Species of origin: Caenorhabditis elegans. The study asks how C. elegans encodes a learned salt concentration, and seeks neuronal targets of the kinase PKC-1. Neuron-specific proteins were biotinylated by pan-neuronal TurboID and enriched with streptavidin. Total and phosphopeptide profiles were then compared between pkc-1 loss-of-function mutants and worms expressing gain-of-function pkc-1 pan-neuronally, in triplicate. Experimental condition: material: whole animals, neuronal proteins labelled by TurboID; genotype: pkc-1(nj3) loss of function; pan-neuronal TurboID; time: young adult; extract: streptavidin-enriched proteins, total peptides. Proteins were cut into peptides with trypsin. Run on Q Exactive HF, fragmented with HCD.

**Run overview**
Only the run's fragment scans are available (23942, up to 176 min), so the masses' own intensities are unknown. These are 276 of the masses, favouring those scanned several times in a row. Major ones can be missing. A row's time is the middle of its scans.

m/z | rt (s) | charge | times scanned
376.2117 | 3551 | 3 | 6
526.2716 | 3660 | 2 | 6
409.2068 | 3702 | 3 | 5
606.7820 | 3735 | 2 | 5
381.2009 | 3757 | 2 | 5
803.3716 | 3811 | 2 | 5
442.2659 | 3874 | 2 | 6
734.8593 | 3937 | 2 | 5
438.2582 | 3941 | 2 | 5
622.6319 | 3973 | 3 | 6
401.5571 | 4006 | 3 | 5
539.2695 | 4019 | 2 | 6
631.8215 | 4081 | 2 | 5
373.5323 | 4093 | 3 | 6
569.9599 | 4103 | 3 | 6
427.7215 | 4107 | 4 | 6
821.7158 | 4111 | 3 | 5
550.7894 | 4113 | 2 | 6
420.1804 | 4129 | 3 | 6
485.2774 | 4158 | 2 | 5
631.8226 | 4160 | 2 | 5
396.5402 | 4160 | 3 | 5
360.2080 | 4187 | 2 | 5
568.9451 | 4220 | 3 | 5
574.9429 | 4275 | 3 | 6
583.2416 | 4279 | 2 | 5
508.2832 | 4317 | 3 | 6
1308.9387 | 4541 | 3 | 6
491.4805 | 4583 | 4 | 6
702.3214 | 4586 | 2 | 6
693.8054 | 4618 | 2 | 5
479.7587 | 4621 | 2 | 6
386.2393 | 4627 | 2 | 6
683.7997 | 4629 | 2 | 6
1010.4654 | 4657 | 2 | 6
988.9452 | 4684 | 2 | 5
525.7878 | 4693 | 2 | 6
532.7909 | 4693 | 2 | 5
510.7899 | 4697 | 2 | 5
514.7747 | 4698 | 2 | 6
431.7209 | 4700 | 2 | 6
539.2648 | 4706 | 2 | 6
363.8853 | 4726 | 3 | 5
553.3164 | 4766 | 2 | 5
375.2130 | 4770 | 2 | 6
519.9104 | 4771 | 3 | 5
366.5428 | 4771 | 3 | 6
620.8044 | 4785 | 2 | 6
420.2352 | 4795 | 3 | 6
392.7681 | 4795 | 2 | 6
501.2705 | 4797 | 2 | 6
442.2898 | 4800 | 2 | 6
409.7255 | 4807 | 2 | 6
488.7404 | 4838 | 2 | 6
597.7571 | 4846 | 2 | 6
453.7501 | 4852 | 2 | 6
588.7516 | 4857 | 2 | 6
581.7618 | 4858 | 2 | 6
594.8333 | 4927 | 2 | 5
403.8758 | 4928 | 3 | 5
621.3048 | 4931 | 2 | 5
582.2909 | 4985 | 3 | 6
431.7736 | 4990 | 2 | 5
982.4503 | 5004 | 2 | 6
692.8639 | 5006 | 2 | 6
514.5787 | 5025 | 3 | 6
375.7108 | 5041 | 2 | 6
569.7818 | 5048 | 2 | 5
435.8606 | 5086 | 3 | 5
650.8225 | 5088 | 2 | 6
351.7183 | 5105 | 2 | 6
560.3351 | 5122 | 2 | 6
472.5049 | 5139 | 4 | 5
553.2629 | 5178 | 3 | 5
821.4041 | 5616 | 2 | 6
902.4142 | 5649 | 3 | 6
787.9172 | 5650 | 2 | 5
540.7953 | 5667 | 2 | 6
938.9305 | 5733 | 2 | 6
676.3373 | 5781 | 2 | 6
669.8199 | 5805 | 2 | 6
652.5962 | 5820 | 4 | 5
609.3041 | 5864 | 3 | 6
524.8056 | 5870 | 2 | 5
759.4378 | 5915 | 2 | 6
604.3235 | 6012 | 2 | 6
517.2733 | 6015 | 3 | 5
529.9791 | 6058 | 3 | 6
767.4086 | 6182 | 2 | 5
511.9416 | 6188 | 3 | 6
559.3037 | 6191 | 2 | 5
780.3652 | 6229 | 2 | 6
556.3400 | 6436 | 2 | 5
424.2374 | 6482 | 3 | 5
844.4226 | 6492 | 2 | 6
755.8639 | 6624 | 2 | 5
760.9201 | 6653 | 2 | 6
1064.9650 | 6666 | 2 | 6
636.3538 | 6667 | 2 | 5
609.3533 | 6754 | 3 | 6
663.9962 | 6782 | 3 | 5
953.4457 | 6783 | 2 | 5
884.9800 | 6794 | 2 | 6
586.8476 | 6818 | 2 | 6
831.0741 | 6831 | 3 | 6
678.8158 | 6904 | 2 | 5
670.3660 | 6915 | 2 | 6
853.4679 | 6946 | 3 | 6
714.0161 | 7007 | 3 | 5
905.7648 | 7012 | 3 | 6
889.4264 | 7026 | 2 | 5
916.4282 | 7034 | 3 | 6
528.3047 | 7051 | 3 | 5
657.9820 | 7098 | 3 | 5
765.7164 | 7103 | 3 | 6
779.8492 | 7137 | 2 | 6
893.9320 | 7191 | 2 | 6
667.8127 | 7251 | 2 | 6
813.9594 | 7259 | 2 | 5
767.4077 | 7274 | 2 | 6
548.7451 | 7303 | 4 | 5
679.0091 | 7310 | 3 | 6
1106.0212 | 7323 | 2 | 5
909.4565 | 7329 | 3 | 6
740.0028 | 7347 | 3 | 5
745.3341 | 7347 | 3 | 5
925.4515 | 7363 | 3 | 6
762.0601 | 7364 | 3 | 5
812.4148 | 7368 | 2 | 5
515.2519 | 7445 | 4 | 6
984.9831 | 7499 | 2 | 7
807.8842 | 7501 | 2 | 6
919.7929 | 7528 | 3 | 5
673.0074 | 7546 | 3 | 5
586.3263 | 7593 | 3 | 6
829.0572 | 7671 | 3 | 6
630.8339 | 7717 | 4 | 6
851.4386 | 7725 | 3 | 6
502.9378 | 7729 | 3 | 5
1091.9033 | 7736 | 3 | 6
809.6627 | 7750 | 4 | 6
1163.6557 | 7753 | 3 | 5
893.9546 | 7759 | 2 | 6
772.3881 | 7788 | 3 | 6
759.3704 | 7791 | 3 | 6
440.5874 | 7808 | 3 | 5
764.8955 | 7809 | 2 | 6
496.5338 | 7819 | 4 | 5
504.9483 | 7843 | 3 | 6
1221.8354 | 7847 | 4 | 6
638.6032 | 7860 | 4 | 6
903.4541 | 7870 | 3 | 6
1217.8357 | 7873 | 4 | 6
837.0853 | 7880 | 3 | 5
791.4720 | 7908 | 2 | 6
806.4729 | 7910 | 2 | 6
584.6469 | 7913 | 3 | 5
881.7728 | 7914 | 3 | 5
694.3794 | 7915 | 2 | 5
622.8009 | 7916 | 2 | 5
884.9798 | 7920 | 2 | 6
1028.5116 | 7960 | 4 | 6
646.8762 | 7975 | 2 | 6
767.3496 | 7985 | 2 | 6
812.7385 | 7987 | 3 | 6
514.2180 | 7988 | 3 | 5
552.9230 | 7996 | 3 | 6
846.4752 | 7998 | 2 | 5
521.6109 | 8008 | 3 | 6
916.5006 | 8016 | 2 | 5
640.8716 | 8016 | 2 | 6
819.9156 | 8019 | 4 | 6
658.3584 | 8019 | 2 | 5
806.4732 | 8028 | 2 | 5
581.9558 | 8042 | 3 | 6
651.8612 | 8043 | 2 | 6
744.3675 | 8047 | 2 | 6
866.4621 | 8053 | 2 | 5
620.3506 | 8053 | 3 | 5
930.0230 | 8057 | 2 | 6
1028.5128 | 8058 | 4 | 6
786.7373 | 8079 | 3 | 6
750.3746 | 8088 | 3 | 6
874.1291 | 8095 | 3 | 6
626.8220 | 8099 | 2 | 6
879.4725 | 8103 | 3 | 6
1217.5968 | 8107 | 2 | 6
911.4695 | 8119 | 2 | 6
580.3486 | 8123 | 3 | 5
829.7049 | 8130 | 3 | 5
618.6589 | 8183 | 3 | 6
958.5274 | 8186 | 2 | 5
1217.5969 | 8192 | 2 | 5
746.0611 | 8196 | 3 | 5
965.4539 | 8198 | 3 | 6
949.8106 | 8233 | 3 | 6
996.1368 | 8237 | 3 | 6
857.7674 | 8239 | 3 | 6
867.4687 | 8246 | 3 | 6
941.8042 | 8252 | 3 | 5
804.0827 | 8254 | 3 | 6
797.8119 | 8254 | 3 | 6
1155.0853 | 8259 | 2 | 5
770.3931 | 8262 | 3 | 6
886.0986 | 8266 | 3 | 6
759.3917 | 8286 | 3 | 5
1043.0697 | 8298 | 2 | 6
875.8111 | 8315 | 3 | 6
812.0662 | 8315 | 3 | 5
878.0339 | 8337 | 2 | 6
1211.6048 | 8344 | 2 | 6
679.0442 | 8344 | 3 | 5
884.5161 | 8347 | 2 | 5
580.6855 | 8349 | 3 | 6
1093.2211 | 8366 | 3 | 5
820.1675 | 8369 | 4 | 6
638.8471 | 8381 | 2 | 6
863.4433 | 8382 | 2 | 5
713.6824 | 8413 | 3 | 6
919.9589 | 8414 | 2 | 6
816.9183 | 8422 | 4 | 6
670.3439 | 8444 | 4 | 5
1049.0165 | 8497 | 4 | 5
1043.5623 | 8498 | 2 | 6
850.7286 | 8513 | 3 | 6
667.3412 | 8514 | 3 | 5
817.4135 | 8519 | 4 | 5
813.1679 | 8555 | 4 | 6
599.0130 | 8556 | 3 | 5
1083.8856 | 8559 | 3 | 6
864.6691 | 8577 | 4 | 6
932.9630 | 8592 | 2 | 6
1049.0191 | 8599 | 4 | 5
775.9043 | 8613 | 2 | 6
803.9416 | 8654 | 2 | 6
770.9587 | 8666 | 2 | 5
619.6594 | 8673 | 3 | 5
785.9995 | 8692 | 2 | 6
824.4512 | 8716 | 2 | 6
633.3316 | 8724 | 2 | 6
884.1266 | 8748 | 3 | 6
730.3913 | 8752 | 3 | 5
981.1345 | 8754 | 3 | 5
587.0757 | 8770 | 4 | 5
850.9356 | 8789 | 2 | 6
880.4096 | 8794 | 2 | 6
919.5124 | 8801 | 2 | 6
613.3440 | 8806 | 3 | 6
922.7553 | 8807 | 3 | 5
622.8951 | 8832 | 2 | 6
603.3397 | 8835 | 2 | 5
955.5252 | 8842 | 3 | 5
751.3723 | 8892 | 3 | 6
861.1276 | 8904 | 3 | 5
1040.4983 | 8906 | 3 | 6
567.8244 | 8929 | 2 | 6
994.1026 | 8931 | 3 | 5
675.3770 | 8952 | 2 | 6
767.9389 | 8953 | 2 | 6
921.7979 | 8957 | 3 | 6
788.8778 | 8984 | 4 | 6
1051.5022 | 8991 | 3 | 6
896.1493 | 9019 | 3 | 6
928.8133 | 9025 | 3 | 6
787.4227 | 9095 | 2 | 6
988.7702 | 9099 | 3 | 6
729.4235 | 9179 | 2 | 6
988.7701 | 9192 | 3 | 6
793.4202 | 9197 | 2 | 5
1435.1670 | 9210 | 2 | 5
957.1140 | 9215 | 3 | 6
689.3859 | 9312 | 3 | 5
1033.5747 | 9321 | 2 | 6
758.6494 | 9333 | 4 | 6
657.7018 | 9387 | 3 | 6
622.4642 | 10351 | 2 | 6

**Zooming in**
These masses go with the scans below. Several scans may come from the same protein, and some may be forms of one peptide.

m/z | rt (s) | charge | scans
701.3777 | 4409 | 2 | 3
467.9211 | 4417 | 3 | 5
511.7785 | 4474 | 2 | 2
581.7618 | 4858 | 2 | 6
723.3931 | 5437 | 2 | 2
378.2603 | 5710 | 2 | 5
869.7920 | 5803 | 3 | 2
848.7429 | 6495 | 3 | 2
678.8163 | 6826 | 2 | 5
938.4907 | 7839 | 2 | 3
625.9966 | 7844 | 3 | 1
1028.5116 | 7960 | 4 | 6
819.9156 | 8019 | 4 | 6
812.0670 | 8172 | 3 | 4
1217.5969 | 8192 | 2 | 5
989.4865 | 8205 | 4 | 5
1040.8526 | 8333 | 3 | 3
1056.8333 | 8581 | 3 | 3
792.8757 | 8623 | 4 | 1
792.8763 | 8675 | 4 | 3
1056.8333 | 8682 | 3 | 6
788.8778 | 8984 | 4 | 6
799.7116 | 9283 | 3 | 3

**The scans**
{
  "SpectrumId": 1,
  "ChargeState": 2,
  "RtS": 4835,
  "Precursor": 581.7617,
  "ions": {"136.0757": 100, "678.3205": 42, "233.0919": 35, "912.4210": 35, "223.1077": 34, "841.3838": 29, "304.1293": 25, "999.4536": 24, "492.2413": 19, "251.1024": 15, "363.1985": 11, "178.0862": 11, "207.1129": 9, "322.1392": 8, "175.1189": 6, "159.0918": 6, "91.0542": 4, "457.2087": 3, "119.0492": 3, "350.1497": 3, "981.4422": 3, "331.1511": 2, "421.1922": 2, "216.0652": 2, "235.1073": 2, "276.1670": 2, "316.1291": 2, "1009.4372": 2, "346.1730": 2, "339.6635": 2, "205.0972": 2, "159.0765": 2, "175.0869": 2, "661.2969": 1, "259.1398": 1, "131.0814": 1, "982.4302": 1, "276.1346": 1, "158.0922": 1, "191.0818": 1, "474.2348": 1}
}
Peptide matches: {"YSAYWESTR": "almost certain"}
Source protein: Pyruvate carboxylase 1 (pyc-1, O17732)
Fragment matches: 175.1189 = y1 | 276.1670 = y2 | 363.1985 = y3 | 492.2413 = y4 | 678.3205 = y5 | 339.6635 = y5++ | 841.3838 = y6 | 421.1922 = y6++ | 912.4210 = y7 | 999.4536 = y8 | 251.1024 = b2 | 322.1392 = b3 | 158.0922 = y1-NH3 | 259.1398 = y2-NH3 | 346.1730 = y3-NH3 | 474.2348 = y4-H2O | 661.2969 = y5-NH3 | 331.1511 = y5-NH3++ | 981.4422 = y8-H2O | 982.4302 = y8-NH3 | 233.0919 = b2-H2O | 304.1293 = b3-H2O | 223.1077 = a2 | 131.0814 = SA-CO internal | 159.0765 = SA internal | 207.1129 = AY-CO internal | 235.1073 = AY internal | 316.1291 = WE internal | 350.1497 = YW internal | 136.0757 = immonium Y | 159.0918 = immonium W

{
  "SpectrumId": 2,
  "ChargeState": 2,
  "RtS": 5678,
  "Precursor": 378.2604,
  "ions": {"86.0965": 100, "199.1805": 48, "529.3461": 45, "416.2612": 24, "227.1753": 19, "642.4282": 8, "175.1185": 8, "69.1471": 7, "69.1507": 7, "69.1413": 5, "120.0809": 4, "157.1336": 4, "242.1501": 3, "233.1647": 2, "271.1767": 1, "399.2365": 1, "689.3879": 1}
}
Peptide matches: {"LLIGALR": "almost certain"}
Source protein: Pyruvate carboxylase 1 (pyc-1, O17732)
Fragment matches: 175.1185 = y1 | 416.2612 = y4 | 529.3461 = y5 | 642.4282 = y6 | 227.1753 = b2 | 271.1767 = y2-NH3 | 399.2365 = y4-NH3 | 199.1805 = a2 | 242.1501 = IGA internal | 86.0965 = immonium L/I

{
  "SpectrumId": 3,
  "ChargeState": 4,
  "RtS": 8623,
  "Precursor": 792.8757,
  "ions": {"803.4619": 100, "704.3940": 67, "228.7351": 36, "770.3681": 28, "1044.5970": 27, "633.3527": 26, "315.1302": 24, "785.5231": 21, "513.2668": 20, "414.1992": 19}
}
Peptide matches: {"AGADVVDAAVDSMSGMTSQPSM[Oxidation]GAIVASLQGTK": "about even", "AGADVVDAAVDSM[Oxidation]SGMTSQPSMGAIVASLQGTK": "less likely", "AGADVVDAAVDSMSGM[Oxidation]TSQPSMGAIVASLQGTK": "less likely"}
Localization is not certain.
Source protein: Pyruvate carboxylase 1 (pyc-1, O17732)
Fragment matches, taking the likeliest candidate: 633.3527 = y6 | 704.3940 = y7 | 803.4619 = y8 | 1044.5970 = y11 | 315.1302 = b4 | 414.1992 = b5 | 513.2668 = b6 | 770.3681 = b9

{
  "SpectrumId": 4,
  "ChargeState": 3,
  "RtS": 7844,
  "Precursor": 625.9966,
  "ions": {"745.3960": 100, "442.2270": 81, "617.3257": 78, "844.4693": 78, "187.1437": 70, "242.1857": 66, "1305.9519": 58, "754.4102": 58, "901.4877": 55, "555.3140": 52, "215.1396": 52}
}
Peptide matches: {"[Carbamidomethyl]-IVGDLAQFMVQNNLTR": "about even"}
Source protein: Pyruvate carboxylase 1 (pyc-1, O17732), if the peptide is right
Fragment matches: 617.3257 = y5 | 745.3960 = y6 | 844.4693 = y7 | 442.2270 = b4 | 555.3140 = b5 | 754.4102 = b7 | 901.4877 = b8 | 242.1857 = a2 | 187.1437 = LT-CO internal | 215.1396 = LT internal

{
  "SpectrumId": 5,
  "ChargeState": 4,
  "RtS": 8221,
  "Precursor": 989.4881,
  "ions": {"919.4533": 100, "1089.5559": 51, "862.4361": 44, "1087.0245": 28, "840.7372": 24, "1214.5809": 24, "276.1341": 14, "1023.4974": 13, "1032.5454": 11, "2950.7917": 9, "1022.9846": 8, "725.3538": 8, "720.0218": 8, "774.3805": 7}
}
Peptide matches: {"SGNADVYKHEIPGGQYTNLQFQAFSLGLGPQFDEVK": "about even"}
Source protein: Pyruvate carboxylase 1 (pyc-1, O17732), if the peptide is right
Fragment matches: 862.4361 = y7 | 919.4533 = y8 | 1032.5454 = y9 | 1089.5559 = y10 | 1214.5809 = b11 | 1022.9846 = b19++ | 1087.0245 = b20++ | 276.1341 = QF internal

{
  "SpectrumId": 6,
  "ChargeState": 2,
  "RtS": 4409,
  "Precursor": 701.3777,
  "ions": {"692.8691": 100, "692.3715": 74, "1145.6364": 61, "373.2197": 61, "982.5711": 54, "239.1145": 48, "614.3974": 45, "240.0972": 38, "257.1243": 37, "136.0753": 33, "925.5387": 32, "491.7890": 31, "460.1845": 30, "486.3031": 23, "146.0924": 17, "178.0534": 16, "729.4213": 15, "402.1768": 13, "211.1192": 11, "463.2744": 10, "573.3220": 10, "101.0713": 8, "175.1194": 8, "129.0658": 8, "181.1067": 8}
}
Peptide matches: {"QQYGPVDKLPTR": "almost certain"}
Source protein: Pyruvate carboxylase 1 (pyc-1, O17732)
Fragment matches: 175.1194 = y1 | 373.2197 = y3 | 486.3031 = y4 | 614.3974 = y5 | 729.4213 = y6 | 925.5387 = y8 | 463.2744 = y8++ | 982.5711 = y9 | 491.7890 = y9++ | 1145.6364 = y10 | 573.3220 = y10++ | 257.1243 = b2 | 239.1145 = b2-H2O | 240.0972 = b2-NH3 | 402.1768 = b3-H2O | 460.1845 = b4-NH3 | 101.0713 = a1 | 692.3715 = precursor-H2O++ | 692.8691 = precursor-NH3++ | 136.0753 = immonium Y

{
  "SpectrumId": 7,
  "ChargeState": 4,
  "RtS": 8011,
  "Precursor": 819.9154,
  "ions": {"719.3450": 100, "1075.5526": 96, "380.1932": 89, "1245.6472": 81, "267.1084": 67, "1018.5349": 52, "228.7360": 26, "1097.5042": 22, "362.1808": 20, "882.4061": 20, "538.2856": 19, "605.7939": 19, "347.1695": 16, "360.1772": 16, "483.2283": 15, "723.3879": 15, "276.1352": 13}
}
Peptide matches: {"HEIPGGQYTNLQFQAFSLGLGPQFDEVKR": "highly likely"}
Source protein: Pyruvate carboxylase 1 (pyc-1, O17732)
Fragment matches: 1018.5349 = y8 | 1075.5526 = y9 | 538.2856 = y9++ | 1245.6472 = y11 | 723.3879 = y13++ | 267.1084 = b2 | 380.1932 = b3 | 719.3450 = b7 | 360.1772 = b7++ | 882.4061 = b8 | 1097.5042 = b10 | 605.7939 = b11++ | 362.1808 = b3-H2O | 483.2283 = b9-H2O++ | 276.1352 = QF internal | 347.1695 = FQA internal

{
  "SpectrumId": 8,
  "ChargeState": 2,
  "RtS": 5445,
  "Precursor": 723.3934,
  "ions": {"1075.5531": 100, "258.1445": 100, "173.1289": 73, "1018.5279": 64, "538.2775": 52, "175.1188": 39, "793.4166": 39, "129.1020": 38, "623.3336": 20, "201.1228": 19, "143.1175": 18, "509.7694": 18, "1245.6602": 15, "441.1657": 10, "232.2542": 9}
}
Relative to scan 7, the neutral mass is about 1830.86 Da lighter. Recurring here: that scan's y8, y9, y9++ and y11.
Peptide matches: {"SLGLGPQFDEVKR": "almost certain"}
Source protein: Pyruvate carboxylase 1 (pyc-1, O17732)
Fragment matches: 175.1188 = y1 | 793.4166 = y6 | 1018.5279 = y8 | 509.7694 = y8++ | 1075.5531 = y9 | 538.2775 = y9++ | 1245.6602 = y11 | 623.3336 = y11++ | 201.1228 = b2 | 258.1445 = b3 | 173.1289 = a2

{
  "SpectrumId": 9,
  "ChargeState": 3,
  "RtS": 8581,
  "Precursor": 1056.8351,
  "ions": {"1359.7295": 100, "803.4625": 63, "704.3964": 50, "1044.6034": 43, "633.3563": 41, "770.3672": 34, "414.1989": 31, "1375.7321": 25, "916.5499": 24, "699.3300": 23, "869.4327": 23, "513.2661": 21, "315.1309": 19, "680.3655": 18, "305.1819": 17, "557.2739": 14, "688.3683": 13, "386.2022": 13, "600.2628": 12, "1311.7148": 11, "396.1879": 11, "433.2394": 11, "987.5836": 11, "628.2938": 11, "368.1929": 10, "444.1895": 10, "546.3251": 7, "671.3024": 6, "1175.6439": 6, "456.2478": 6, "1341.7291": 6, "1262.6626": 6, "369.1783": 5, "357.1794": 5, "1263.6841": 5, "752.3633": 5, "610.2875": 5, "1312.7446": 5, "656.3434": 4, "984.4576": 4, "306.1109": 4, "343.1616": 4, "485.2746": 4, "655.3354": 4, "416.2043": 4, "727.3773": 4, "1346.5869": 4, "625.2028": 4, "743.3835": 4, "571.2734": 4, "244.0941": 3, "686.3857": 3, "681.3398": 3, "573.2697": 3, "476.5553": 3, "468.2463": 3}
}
Peptide matches: {"AGADVVDAAVDSMSGM[Oxidation]TSQPSMGAIVASLQGTK": "more likely than not", "AGADVVDAAVDSM[Oxidation]SGMTSQPSMGAIVASLQGTK": "less likely"}
Localization is not certain.
Source protein: Pyruvate carboxylase 1 (pyc-1, O17732)
Fragment matches, taking the likeliest candidate: 305.1819 = y3 | 433.2394 = y4 | 546.3251 = y5 | 633.3563 = y6 | 704.3964 = y7 | 803.4625 = y8 | 916.5499 = y9 | 987.5836 = y10 | 1044.6034 = y11 | 1175.6439 = y12 | 1359.7295 = y14 | 680.3655 = y14++ | 315.1309 = b4 | 414.1989 = b5 | 513.2661 = b6 | 628.2938 = b7 | 699.3300 = b8 | 770.3672 = b9 | 869.4327 = b10 | 984.4576 = b11 | 1346.5869 = b15 | 686.3857 = y7-H2O | 1341.7291 = y14-H2O | 396.1879 = b5-H2O | 610.2875 = b7-H2O | 752.3633 = b9-H2O | 386.2022 = a5 | 485.2746 = a6 | 244.0941 = GAD internal | 306.1109 = SMS internal | 343.1616 = GADV internal | 357.1794 = VDAA internal | 444.1895 = QPSM internal | 557.2739 = PSMGAI internal

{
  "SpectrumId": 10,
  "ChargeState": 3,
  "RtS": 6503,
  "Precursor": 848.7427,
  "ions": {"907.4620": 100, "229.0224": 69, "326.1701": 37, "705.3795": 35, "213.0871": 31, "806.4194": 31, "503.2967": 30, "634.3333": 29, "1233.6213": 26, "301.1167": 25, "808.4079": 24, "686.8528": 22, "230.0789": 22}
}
Peptide matches: {"NDANPATHGFVTSPDITTAMAISGR": "highly likely"}
Source protein: Probable aconitate hydratase, mitochondrial (aco-2, P34455)
Fragment matches: 503.2967 = y5 | 634.3333 = y6 | 705.3795 = y7 | 806.4194 = y8 | 907.4620 = y9 | 230.0789 = b2 | 301.1167 = b3 | 213.0871 = PD internal

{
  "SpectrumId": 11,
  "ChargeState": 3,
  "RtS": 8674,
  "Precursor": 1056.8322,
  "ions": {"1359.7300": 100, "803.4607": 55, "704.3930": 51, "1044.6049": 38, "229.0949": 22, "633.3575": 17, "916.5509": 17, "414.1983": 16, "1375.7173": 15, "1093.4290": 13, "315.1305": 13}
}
Peptide matches: {"AGADVVDAAVDSMSGM[Oxidation]TSQPSMGAIVASLQGTK": "about even", "AGADVVDAAVDSM[Oxidation]SGMTSQPSMGAIVASLQGTK": "about even", "AGADVVDAAVDSMSGMTSQPSM[Oxidation]GAIVASLQGTK": "less likely"}
Localization is not certain.
Source protein: Pyruvate carboxylase 1 (pyc-1, O17732)
Fragment matches, taking the likeliest candidate: 633.3575 = y6 | 704.3930 = y7 | 803.4607 = y8 | 916.5509 = y9 | 1044.6049 = y11 | 1359.7300 = y14 | 315.1305 = b4 | 414.1983 = b5

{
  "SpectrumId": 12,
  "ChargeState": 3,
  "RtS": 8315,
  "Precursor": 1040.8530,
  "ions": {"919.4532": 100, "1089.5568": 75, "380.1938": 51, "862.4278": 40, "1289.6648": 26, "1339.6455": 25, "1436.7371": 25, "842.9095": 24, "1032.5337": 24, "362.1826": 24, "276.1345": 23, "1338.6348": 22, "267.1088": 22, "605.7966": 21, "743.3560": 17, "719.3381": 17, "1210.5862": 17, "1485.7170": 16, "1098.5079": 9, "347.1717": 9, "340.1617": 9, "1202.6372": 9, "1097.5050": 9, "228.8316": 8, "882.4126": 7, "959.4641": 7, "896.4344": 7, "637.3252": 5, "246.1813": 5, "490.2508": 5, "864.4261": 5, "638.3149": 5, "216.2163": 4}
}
Relative to scan 7, this peptide measures about 156.10 Da lighter. The peaks in common include scan 7's b2, b3, b7, b8, b10 and b11++. Shifted by that mass: that scan's y8 to 862.4278 (y7 here), y9 to 919.4532 (y8 here), y11 to 1089.5568 (y10 here).
Peptide matches: {"HEIPGGQYTNLQFQAFSLGLGPQFDEVK": "almost certain"}
Source protein: Pyruvate carboxylase 1 (pyc-1, O17732)
Fragment matches: 246.1813 = y2 | 490.2508 = y4 | 637.3252 = y5 | 862.4278 = y7 | 919.4532 = y8 | 1032.5337 = y9 | 1089.5568 = y10 | 1202.6372 = y11 | 1289.6648 = y12 | 1436.7371 = y13 | 267.1088 = b2 | 380.1938 = b3 | 719.3381 = b7 | 882.4126 = b8 | 1097.5050 = b10 | 1210.5862 = b11 | 605.7966 = b11++ | 1338.6348 = b12 | 1485.7170 = b13 | 743.3560 = b13++ | 842.9095 = b15++ | 362.1826 = b3-H2O | 276.1345 = QF internal | 340.1617 = PGGQ internal | 347.1717 = FQA internal | 1098.5079 = b10 isotope | 1339.6455 = b12 isotope

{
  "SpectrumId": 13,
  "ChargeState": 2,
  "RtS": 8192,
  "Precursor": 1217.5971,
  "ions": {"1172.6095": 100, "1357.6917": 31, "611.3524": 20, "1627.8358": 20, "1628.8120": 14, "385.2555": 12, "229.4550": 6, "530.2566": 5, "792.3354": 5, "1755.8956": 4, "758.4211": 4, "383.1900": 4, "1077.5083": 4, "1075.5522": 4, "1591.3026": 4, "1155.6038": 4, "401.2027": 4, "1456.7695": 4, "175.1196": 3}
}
Peptide matches: {"SVVDFMQGNVGQPPYGFPEPLR": "almost certain"}
Source protein: Pyruvate carboxylase 1 (pyc-1, O17732)
Fragment matches: 175.1196 = y1 | 385.2555 = y3 | 611.3524 = y5 | 758.4211 = y6 | 1075.5522 = y9 | 1172.6095 = y10 | 1357.6917 = y12 | 1456.7695 = y13 | 1627.8358 = y15 | 1755.8956 = y16 | 401.2027 = b4 | 1077.5083 = b10 | 1155.6038 = y10-NH3 | 383.1900 = b4-H2O | 530.2566 = b5-H2O

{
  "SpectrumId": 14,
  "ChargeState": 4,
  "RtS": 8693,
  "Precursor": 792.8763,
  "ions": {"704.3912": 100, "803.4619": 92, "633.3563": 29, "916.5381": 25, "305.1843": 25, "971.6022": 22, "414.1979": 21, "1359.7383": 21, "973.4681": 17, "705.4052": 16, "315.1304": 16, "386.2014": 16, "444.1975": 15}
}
Peptide matches: {"AGADVVDAAVDSM[Oxidation]SGMTSQPSMGAIVASLQGTK": "about even", "AGADVVDAAVDSMSGM[Oxidation]TSQPSMGAIVASLQGTK": "about even", "AGADVVDAAVDSMSGMTSQPSM[Oxidation]GAIVASLQGTK": "less likely"}
Localization is not certain.
Source protein: Pyruvate carboxylase 1 (pyc-1, O17732)
Fragment matches, taking the likeliest candidate: 305.1843 = y3 | 633.3563 = y6 | 704.3912 = y7 | 803.4619 = y8 | 916.5381 = y9 | 1359.7383 = y14 | 315.1304 = b4 | 414.1979 = b5 | 386.2014 = a5

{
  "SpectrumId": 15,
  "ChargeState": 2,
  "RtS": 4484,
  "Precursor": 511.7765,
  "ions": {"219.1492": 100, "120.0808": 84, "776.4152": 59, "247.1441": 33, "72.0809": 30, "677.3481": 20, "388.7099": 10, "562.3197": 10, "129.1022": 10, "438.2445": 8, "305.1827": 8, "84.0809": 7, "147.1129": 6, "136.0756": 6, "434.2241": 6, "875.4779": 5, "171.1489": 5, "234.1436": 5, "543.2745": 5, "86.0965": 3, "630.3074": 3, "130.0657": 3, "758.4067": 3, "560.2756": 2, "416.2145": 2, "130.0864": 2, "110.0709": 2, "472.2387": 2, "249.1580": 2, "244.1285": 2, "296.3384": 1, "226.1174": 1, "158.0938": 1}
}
Peptide matches: {"FVVDKEASK": "highly likely"}
Source protein: Pyruvate carboxylase 1 (pyc-1, O17732)
Fragment matches: 147.1129 = y1 | 234.1436 = y2 | 305.1827 = y3 | 434.2241 = y4 | 562.3197 = y5 | 677.3481 = y6 | 776.4152 = y7 | 388.7099 = y7++ | 875.4779 = y8 | 438.2445 = y8++ | 247.1441 = b2 | 129.1022 = y1-H2O | 130.0864 = y1-NH3 | 416.2145 = y4-H2O | 758.4067 = y7-H2O | 219.1492 = a2 | 244.1285 = DK internal | 472.2387 = VDKE internal | 72.0809 = immonium V | 84.0809 = immonium K-NH3 | 120.0808 = immonium F

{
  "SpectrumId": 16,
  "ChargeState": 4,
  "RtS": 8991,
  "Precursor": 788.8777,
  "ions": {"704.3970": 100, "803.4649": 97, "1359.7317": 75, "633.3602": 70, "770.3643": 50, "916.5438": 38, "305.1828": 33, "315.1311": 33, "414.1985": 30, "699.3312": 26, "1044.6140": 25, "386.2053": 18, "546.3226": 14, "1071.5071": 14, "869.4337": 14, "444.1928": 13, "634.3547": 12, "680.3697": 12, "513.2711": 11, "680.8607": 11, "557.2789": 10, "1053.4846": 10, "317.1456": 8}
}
Peptide matches: {"AGADVVDAAVDSMSGMTSQPSMGAIVASLQGTK": "highly likely"}
Source protein: Pyruvate carboxylase 1 (pyc-1, O17732)
Fragment matches: 305.1828 = y3 | 546.3226 = y5 | 633.3602 = y6 | 704.3970 = y7 | 803.4649 = y8 | 916.5438 = y9 | 1044.6140 = y11 | 1359.7317 = y14 | 680.3697 = y14++ | 315.1311 = b4 | 414.1985 = b5 | 513.2711 = b6 | 699.3312 = b8 | 770.3643 = b9 | 869.4337 = b10 | 1071.5071 = b12 | 1053.4846 = b12-H2O | 386.2053 = a5 | 317.1456 = TSQ internal | 444.1928 = QPSM internal | 557.2789 = PSMGAI internal

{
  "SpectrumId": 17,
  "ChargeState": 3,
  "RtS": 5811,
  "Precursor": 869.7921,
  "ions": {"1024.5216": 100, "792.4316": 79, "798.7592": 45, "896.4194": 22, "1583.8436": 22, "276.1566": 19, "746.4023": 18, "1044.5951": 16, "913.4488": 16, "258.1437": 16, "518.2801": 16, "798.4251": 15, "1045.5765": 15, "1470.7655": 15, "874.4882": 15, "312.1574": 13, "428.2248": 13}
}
Peptide matches: {"VDGRPGENAKPVDLDAVKVELEEK": "highly likely"}
Source protein: Pyruvate carboxylase 1 (pyc-1, O17732)
Fragment matches: 276.1566 = y2 | 518.2801 = y4 | 746.4023 = y6 | 874.4882 = y7 | 1044.5951 = y9 | 1583.8436 = y14 | 792.4316 = y14++ | 798.4251 = y22+++ | 428.2248 = b4 | 896.4194 = b9 | 1024.5216 = b10 | 258.1437 = y2-H2O | 312.1574 = PVD internal

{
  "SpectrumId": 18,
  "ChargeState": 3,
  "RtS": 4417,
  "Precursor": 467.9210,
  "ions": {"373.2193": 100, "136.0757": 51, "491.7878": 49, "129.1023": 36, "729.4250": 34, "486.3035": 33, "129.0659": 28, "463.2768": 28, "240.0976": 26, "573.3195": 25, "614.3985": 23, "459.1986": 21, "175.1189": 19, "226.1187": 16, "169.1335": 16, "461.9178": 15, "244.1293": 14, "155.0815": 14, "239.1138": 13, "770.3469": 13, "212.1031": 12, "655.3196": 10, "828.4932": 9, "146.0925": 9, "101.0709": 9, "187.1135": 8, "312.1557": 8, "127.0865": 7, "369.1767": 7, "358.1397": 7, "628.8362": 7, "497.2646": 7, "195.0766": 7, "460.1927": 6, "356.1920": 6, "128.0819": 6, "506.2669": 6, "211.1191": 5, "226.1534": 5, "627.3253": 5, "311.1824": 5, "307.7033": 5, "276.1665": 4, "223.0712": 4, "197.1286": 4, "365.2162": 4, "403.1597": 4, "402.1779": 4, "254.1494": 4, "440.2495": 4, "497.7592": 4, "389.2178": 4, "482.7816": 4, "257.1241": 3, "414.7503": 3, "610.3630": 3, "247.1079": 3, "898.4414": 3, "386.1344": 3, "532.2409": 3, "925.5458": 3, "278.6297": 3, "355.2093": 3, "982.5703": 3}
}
Same neutral mass as scan 6, at another charge and at about the same time. Recurring here: that scan's y4, y5, y6, y8, y8++, y9, y9++ and y10++.
Peptide matches: {"QQYGPVDKLPTR": "almost certain"}
Source protein: Pyruvate carboxylase 1 (pyc-1, O17732)
Fragment matches: 175.1189 = y1 | 276.1665 = y2 | 373.2193 = y3 | 187.1135 = y3++ | 486.3035 = y4 | 614.3985 = y5 | 307.7033 = y5++ | 729.4250 = y6 | 365.2162 = y6++ | 828.4932 = y7 | 414.7503 = y7++ | 925.5458 = y8 | 463.2768 = y8++ | 982.5703 = y9 | 491.7878 = y9++ | 573.3195 = y10++ | 257.1241 = b2 | 355.2093 = y3-H2O | 356.1920 = y3-NH3 | 482.7816 = y9-H2O++ | 628.8362 = y11-NH3++ | 239.1138 = b2-H2O | 240.0976 = b2-NH3 | 402.1779 = b3-H2O | 403.1597 = b3-NH3 | 459.1986 = b4-H2O | 655.3196 = b6-H2O | 770.3469 = b7-H2O | 898.4414 = b8-H2O | 506.2669 = b9-H2O++ | 101.0709 = a1 | 461.9178 = precursor-H2O+++ | 127.0865 = GP-CO internal | 155.0815 = GP internal | 169.1335 = PV-CO internal | 197.1286 = PV internal | 244.1293 = DK internal | 254.1494 = GPV internal | 312.1557 = PVD internal | 369.1767 = GPVD internal | 440.2495 = PVDK internal | 136.0757 = immonium Y

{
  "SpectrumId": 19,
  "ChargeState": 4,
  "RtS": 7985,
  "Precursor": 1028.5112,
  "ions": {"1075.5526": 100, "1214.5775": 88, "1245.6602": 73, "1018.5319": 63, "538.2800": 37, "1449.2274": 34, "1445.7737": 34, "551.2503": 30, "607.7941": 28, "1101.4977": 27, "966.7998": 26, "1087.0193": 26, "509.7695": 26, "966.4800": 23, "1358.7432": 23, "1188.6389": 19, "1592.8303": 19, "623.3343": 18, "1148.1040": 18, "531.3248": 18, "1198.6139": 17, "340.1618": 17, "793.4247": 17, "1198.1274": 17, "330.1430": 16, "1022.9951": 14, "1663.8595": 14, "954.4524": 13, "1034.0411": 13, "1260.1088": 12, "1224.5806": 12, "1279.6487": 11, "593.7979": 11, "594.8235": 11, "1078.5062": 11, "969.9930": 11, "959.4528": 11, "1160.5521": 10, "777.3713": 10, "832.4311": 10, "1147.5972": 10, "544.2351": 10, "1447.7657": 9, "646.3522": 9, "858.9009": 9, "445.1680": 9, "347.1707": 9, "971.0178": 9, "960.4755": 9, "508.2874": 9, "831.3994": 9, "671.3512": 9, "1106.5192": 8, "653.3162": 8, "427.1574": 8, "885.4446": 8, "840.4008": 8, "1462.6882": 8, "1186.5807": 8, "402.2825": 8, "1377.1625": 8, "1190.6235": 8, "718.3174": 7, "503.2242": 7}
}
Relative to scan 7, the neutral mass is about 834.38 Da heavier. Shared peaks include scan 7's y8, y9, y9++ and y11. Shifted by that mass, divided by the ion's charge: that scan's b2 to 1101.4977 (b10 here), b3 to 1214.5775 (b11 here), b7++ to 777.3713 (b15++ here), b11++ to 1022.9951 (b19++ here).
Peptide matches: {"SGNADVYKHEIPGGQYTNLQFQAFSLGLGPQFDEVKR": "almost certain"}
Source protein: Pyruvate carboxylase 1 (pyc-1, O17732)
Fragment matches: 402.2825 = y3 | 531.3248 = y4 | 646.3522 = y5 | 793.4247 = y6 | 1018.5319 = y8 | 509.7695 = y8++ | 1075.5526 = y9 | 538.2800 = y9++ | 1188.6389 = y10 | 594.8235 = y10++ | 1245.6602 = y11 | 623.3343 = y11++ | 1358.7432 = y12 | 1445.7737 = y13 | 1592.8303 = y14 | 1663.8595 = y15 | 1034.0411 = y18++ | 1147.5972 = y20++ | 1198.1274 = y21++ | 1279.6487 = y22++ | 1449.2274 = y26++ | 966.4800 = y26+++ | 330.1430 = b4 | 445.1680 = b5 | 544.2351 = b6 | 1101.4977 = b10 | 551.2503 = b10++ | 1214.5775 = b11 | 607.7941 = b11++ | 777.3713 = b15++ | 858.9009 = b16++ | 1022.9951 = b19++ | 1087.0193 = b20++ | 1160.5521 = b21++ | 1224.5806 = b22++ | 1260.1088 = b23++ | 840.4008 = b23+++ | 1377.1625 = b25++ | 427.1574 = b5-H2O | 954.4524 = b9-H2O | 1078.5062 = b20-NH3++ | 1186.5807 = a11 | 340.1618 = PGGQ internal | 347.1707 = FQA internal | 503.2242 = PGGQY internal | 508.2874 = KHEI internal | 1148.1040 = y20++ isotope

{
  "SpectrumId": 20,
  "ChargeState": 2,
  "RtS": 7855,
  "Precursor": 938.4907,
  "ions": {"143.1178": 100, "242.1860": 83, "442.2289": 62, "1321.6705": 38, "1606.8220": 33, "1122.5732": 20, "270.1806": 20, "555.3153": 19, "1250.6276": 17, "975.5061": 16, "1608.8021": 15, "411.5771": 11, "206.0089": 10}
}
Peptide matches: {"[Carbamidomethyl]-IVGDLAQFMVQNNLTR": "about even"}
Source protein: Pyruvate carboxylase 1 (pyc-1, O17732), if the peptide is right
Fragment matches: 975.5061 = y8 | 1122.5732 = y9 | 1250.6276 = y10 | 1321.6705 = y11 | 1606.8220 = y14 | 270.1806 = b2 | 442.2289 = b4 | 555.3153 = b5 | 143.1178 = a1 | 242.1860 = a2

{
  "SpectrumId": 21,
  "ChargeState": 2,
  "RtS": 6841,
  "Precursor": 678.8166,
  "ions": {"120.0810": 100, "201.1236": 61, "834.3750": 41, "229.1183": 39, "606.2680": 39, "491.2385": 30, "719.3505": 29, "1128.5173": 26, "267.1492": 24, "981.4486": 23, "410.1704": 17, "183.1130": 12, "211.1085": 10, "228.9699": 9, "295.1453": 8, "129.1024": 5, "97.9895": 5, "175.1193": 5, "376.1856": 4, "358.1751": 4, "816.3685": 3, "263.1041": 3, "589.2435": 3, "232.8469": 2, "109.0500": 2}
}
Peptide matches: {"EVFFDLN[Deamidated]GQMR": "almost certain"}
Source protein: Pyruvate carboxylase 1 (pyc-1, O17732)
Fragment matches: 175.1193 = y1 | 491.2385 = y4 | 606.2680 = y5 | 719.3505 = y6 | 834.3750 = y7 | 981.4486 = y8 | 1128.5173 = y9 | 229.1183 = b2 | 376.1856 = b3 | 589.2435 = y5-NH3 | 816.3685 = y7-H2O | 211.1085 = b2-H2O | 358.1751 = b3-H2O | 201.1236 = a2 | 263.1041 = FD internal | 267.1492 = FF-CO internal | 295.1453 = FF internal | 410.1704 = FFD internal | 120.0810 = immonium F

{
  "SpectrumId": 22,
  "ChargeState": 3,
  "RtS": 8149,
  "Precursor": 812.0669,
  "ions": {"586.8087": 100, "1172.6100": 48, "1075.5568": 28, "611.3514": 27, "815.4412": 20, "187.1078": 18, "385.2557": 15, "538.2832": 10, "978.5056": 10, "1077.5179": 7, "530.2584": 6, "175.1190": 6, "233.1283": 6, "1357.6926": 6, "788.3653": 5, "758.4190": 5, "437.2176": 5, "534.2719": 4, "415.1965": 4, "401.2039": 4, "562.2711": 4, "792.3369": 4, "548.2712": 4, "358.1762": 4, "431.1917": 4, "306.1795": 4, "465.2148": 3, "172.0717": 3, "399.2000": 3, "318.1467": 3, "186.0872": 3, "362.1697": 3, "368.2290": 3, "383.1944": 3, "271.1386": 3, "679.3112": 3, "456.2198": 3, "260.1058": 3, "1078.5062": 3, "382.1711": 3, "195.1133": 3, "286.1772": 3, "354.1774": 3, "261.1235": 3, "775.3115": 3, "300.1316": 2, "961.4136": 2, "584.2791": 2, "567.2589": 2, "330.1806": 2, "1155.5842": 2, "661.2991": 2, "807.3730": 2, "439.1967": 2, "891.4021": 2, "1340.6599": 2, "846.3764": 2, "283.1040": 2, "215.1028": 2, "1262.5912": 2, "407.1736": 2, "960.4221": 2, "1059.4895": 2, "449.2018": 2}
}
Same neutral mass as scan 13, at another charge. Shared peaks include scan 13's b4, y1, y3, y5, y6, y9, y10 and y12.
Peptide matches: {"SVVDFMQGNVGQPPYGFPEPLR": "almost certain"}
Source protein: Pyruvate carboxylase 1 (pyc-1, O17732)
Fragment matches: 175.1190 = y1 | 385.2557 = y3 | 611.3514 = y5 | 306.1795 = y5++ | 758.4190 = y6 | 815.4412 = y7 | 978.5056 = y8 | 1075.5568 = y9 | 538.2832 = y9++ | 1172.6100 = y10 | 586.8087 = y10++ | 1357.6926 = y12 | 187.1078 = b2 | 286.1772 = b3 | 401.2039 = b4 | 548.2712 = b5 | 679.3112 = b6 | 807.3730 = b7 | 1262.5912 = b12 | 368.2290 = y3-NH3 | 1155.5842 = y10-NH3 | 1340.6599 = y12-NH3 | 383.1944 = b4-H2O | 530.2584 = b5-H2O | 661.2991 = b6-H2O | 846.3764 = b8-H2O | 960.4221 = b9-H2O | 961.4136 = b9-NH3 | 1059.4895 = b10-H2O | 172.0717 = GN internal | 186.0872 = QG internal | 195.1133 = PP internal | 215.1028 = VD internal | 233.1283 = PY-CO internal | 260.1058 = MQ internal | 261.1235 = PY internal | 271.1386 = GNV internal | 300.1316 = QGN internal | 318.1467 = PYG internal | 358.1762 = PPY internal | 362.1697 = VDF internal | 399.2000 = QGNV internal | 407.1736 = FMQ internal | 415.1965 = PPYG internal | 431.1917 = GFPE internal | 465.2148 = PYGF internal

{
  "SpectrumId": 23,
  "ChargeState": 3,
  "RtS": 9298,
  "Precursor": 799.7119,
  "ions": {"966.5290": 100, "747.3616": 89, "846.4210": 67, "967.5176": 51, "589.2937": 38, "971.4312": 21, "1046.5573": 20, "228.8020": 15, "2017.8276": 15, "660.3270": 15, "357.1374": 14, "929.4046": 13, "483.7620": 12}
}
Peptide matches: {"SASEMVLADDNFASIVSAVEEGR": "about even"}
Source protein: Calcium-transporting ATPase (sca-1, G5EEK8), if the peptide is right
Fragment matches: 589.2937 = y5 | 660.3270 = y6 | 747.3616 = y7 | 846.4210 = y8 | 1046.5573 = y10 | 357.1374 = b4-H2O

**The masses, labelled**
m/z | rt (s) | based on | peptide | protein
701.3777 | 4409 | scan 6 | QQYGPVDKLPTR | pyc-1
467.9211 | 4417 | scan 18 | QQYGPVDKLPTR | pyc-1
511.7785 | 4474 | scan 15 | FVVDKEASK | pyc-1
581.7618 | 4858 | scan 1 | YSAYWESTR | pyc-1
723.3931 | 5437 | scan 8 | SLGLGPQFDEVKR | pyc-1
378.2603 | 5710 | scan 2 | LLIGALR | pyc-1
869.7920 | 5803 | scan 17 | VDGRPGENAKPVDLDAVKVELEEK | pyc-1
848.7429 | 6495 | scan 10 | NDANPATHGFVTSPDITTAMAISGR | aco-2
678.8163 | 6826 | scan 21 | EVFFDLN[Deamidated]GQMR | pyc-1
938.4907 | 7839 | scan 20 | [Carbamidomethyl]-IVGDLAQFMVQNNLTR (only a guess) | pyc-1, if the peptide is right
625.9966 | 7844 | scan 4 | [Carbamidomethyl]-IVGDLAQFMVQNNLTR (only a guess) | pyc-1, if the peptide is right
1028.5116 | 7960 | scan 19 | SGNADVYKHEIPGGQYTNLQFQAFSLGLGPQFDEVKR | pyc-1
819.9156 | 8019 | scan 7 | HEIPGGQYTNLQFQAFSLGLGPQFDEVKR | pyc-1
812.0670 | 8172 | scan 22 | SVVDFMQGNVGQPPYGFPEPLR | pyc-1
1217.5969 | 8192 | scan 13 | SVVDFMQGNVGQPPYGFPEPLR | pyc-1
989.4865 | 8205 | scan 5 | SGNADVYKHEIPGGQYTNLQFQAFSLGLGPQFDEVK (uncertain) | pyc-1, if the peptide is right
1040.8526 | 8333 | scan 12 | HEIPGGQYTNLQFQAFSLGLGPQFDEVK | pyc-1
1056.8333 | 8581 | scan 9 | AGADVVDAAVDSMSGM[Oxidation]TSQPSMGAIVASLQGTK (site uncertain) | pyc-1
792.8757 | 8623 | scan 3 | AGADVVDAAVDSMSGMTSQPSM[Oxidation]GAIVASLQGTK (site uncertain) | pyc-1
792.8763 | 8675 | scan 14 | AGADVVDAAVDSM[Oxidation]SGMTSQPSMGAIVASLQGTK (site uncertain) | pyc-1
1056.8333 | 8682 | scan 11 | AGADVVDAAVDSMSGM[Oxidation]TSQPSMGAIVASLQGTK (site uncertain) | pyc-1
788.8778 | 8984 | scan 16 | AGADVVDAAVDSMSGMTSQPSMGAIVASLQGTK | pyc-1
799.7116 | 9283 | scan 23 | SASEMVLADDNFASIVSAVEEGR (uncertain) | sca-1, if the peptide is right

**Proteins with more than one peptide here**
- Scans 1, 2, 3, 6, 7, 8, 9, 11, 12, 13, 14, 15, 16, 17, 18, 19, 21 and 22: 12 peptides of Pyruvate carboxylase 1 (pyc-1, O17732). These scans cover residues 750-756, 785-817, 830-838, 852-888, 939-960, 970-993, 1021-1032, 1071-1081 and 1084-1092 of its 1175 residues. Scans 4, 5 and 20 may belong here too.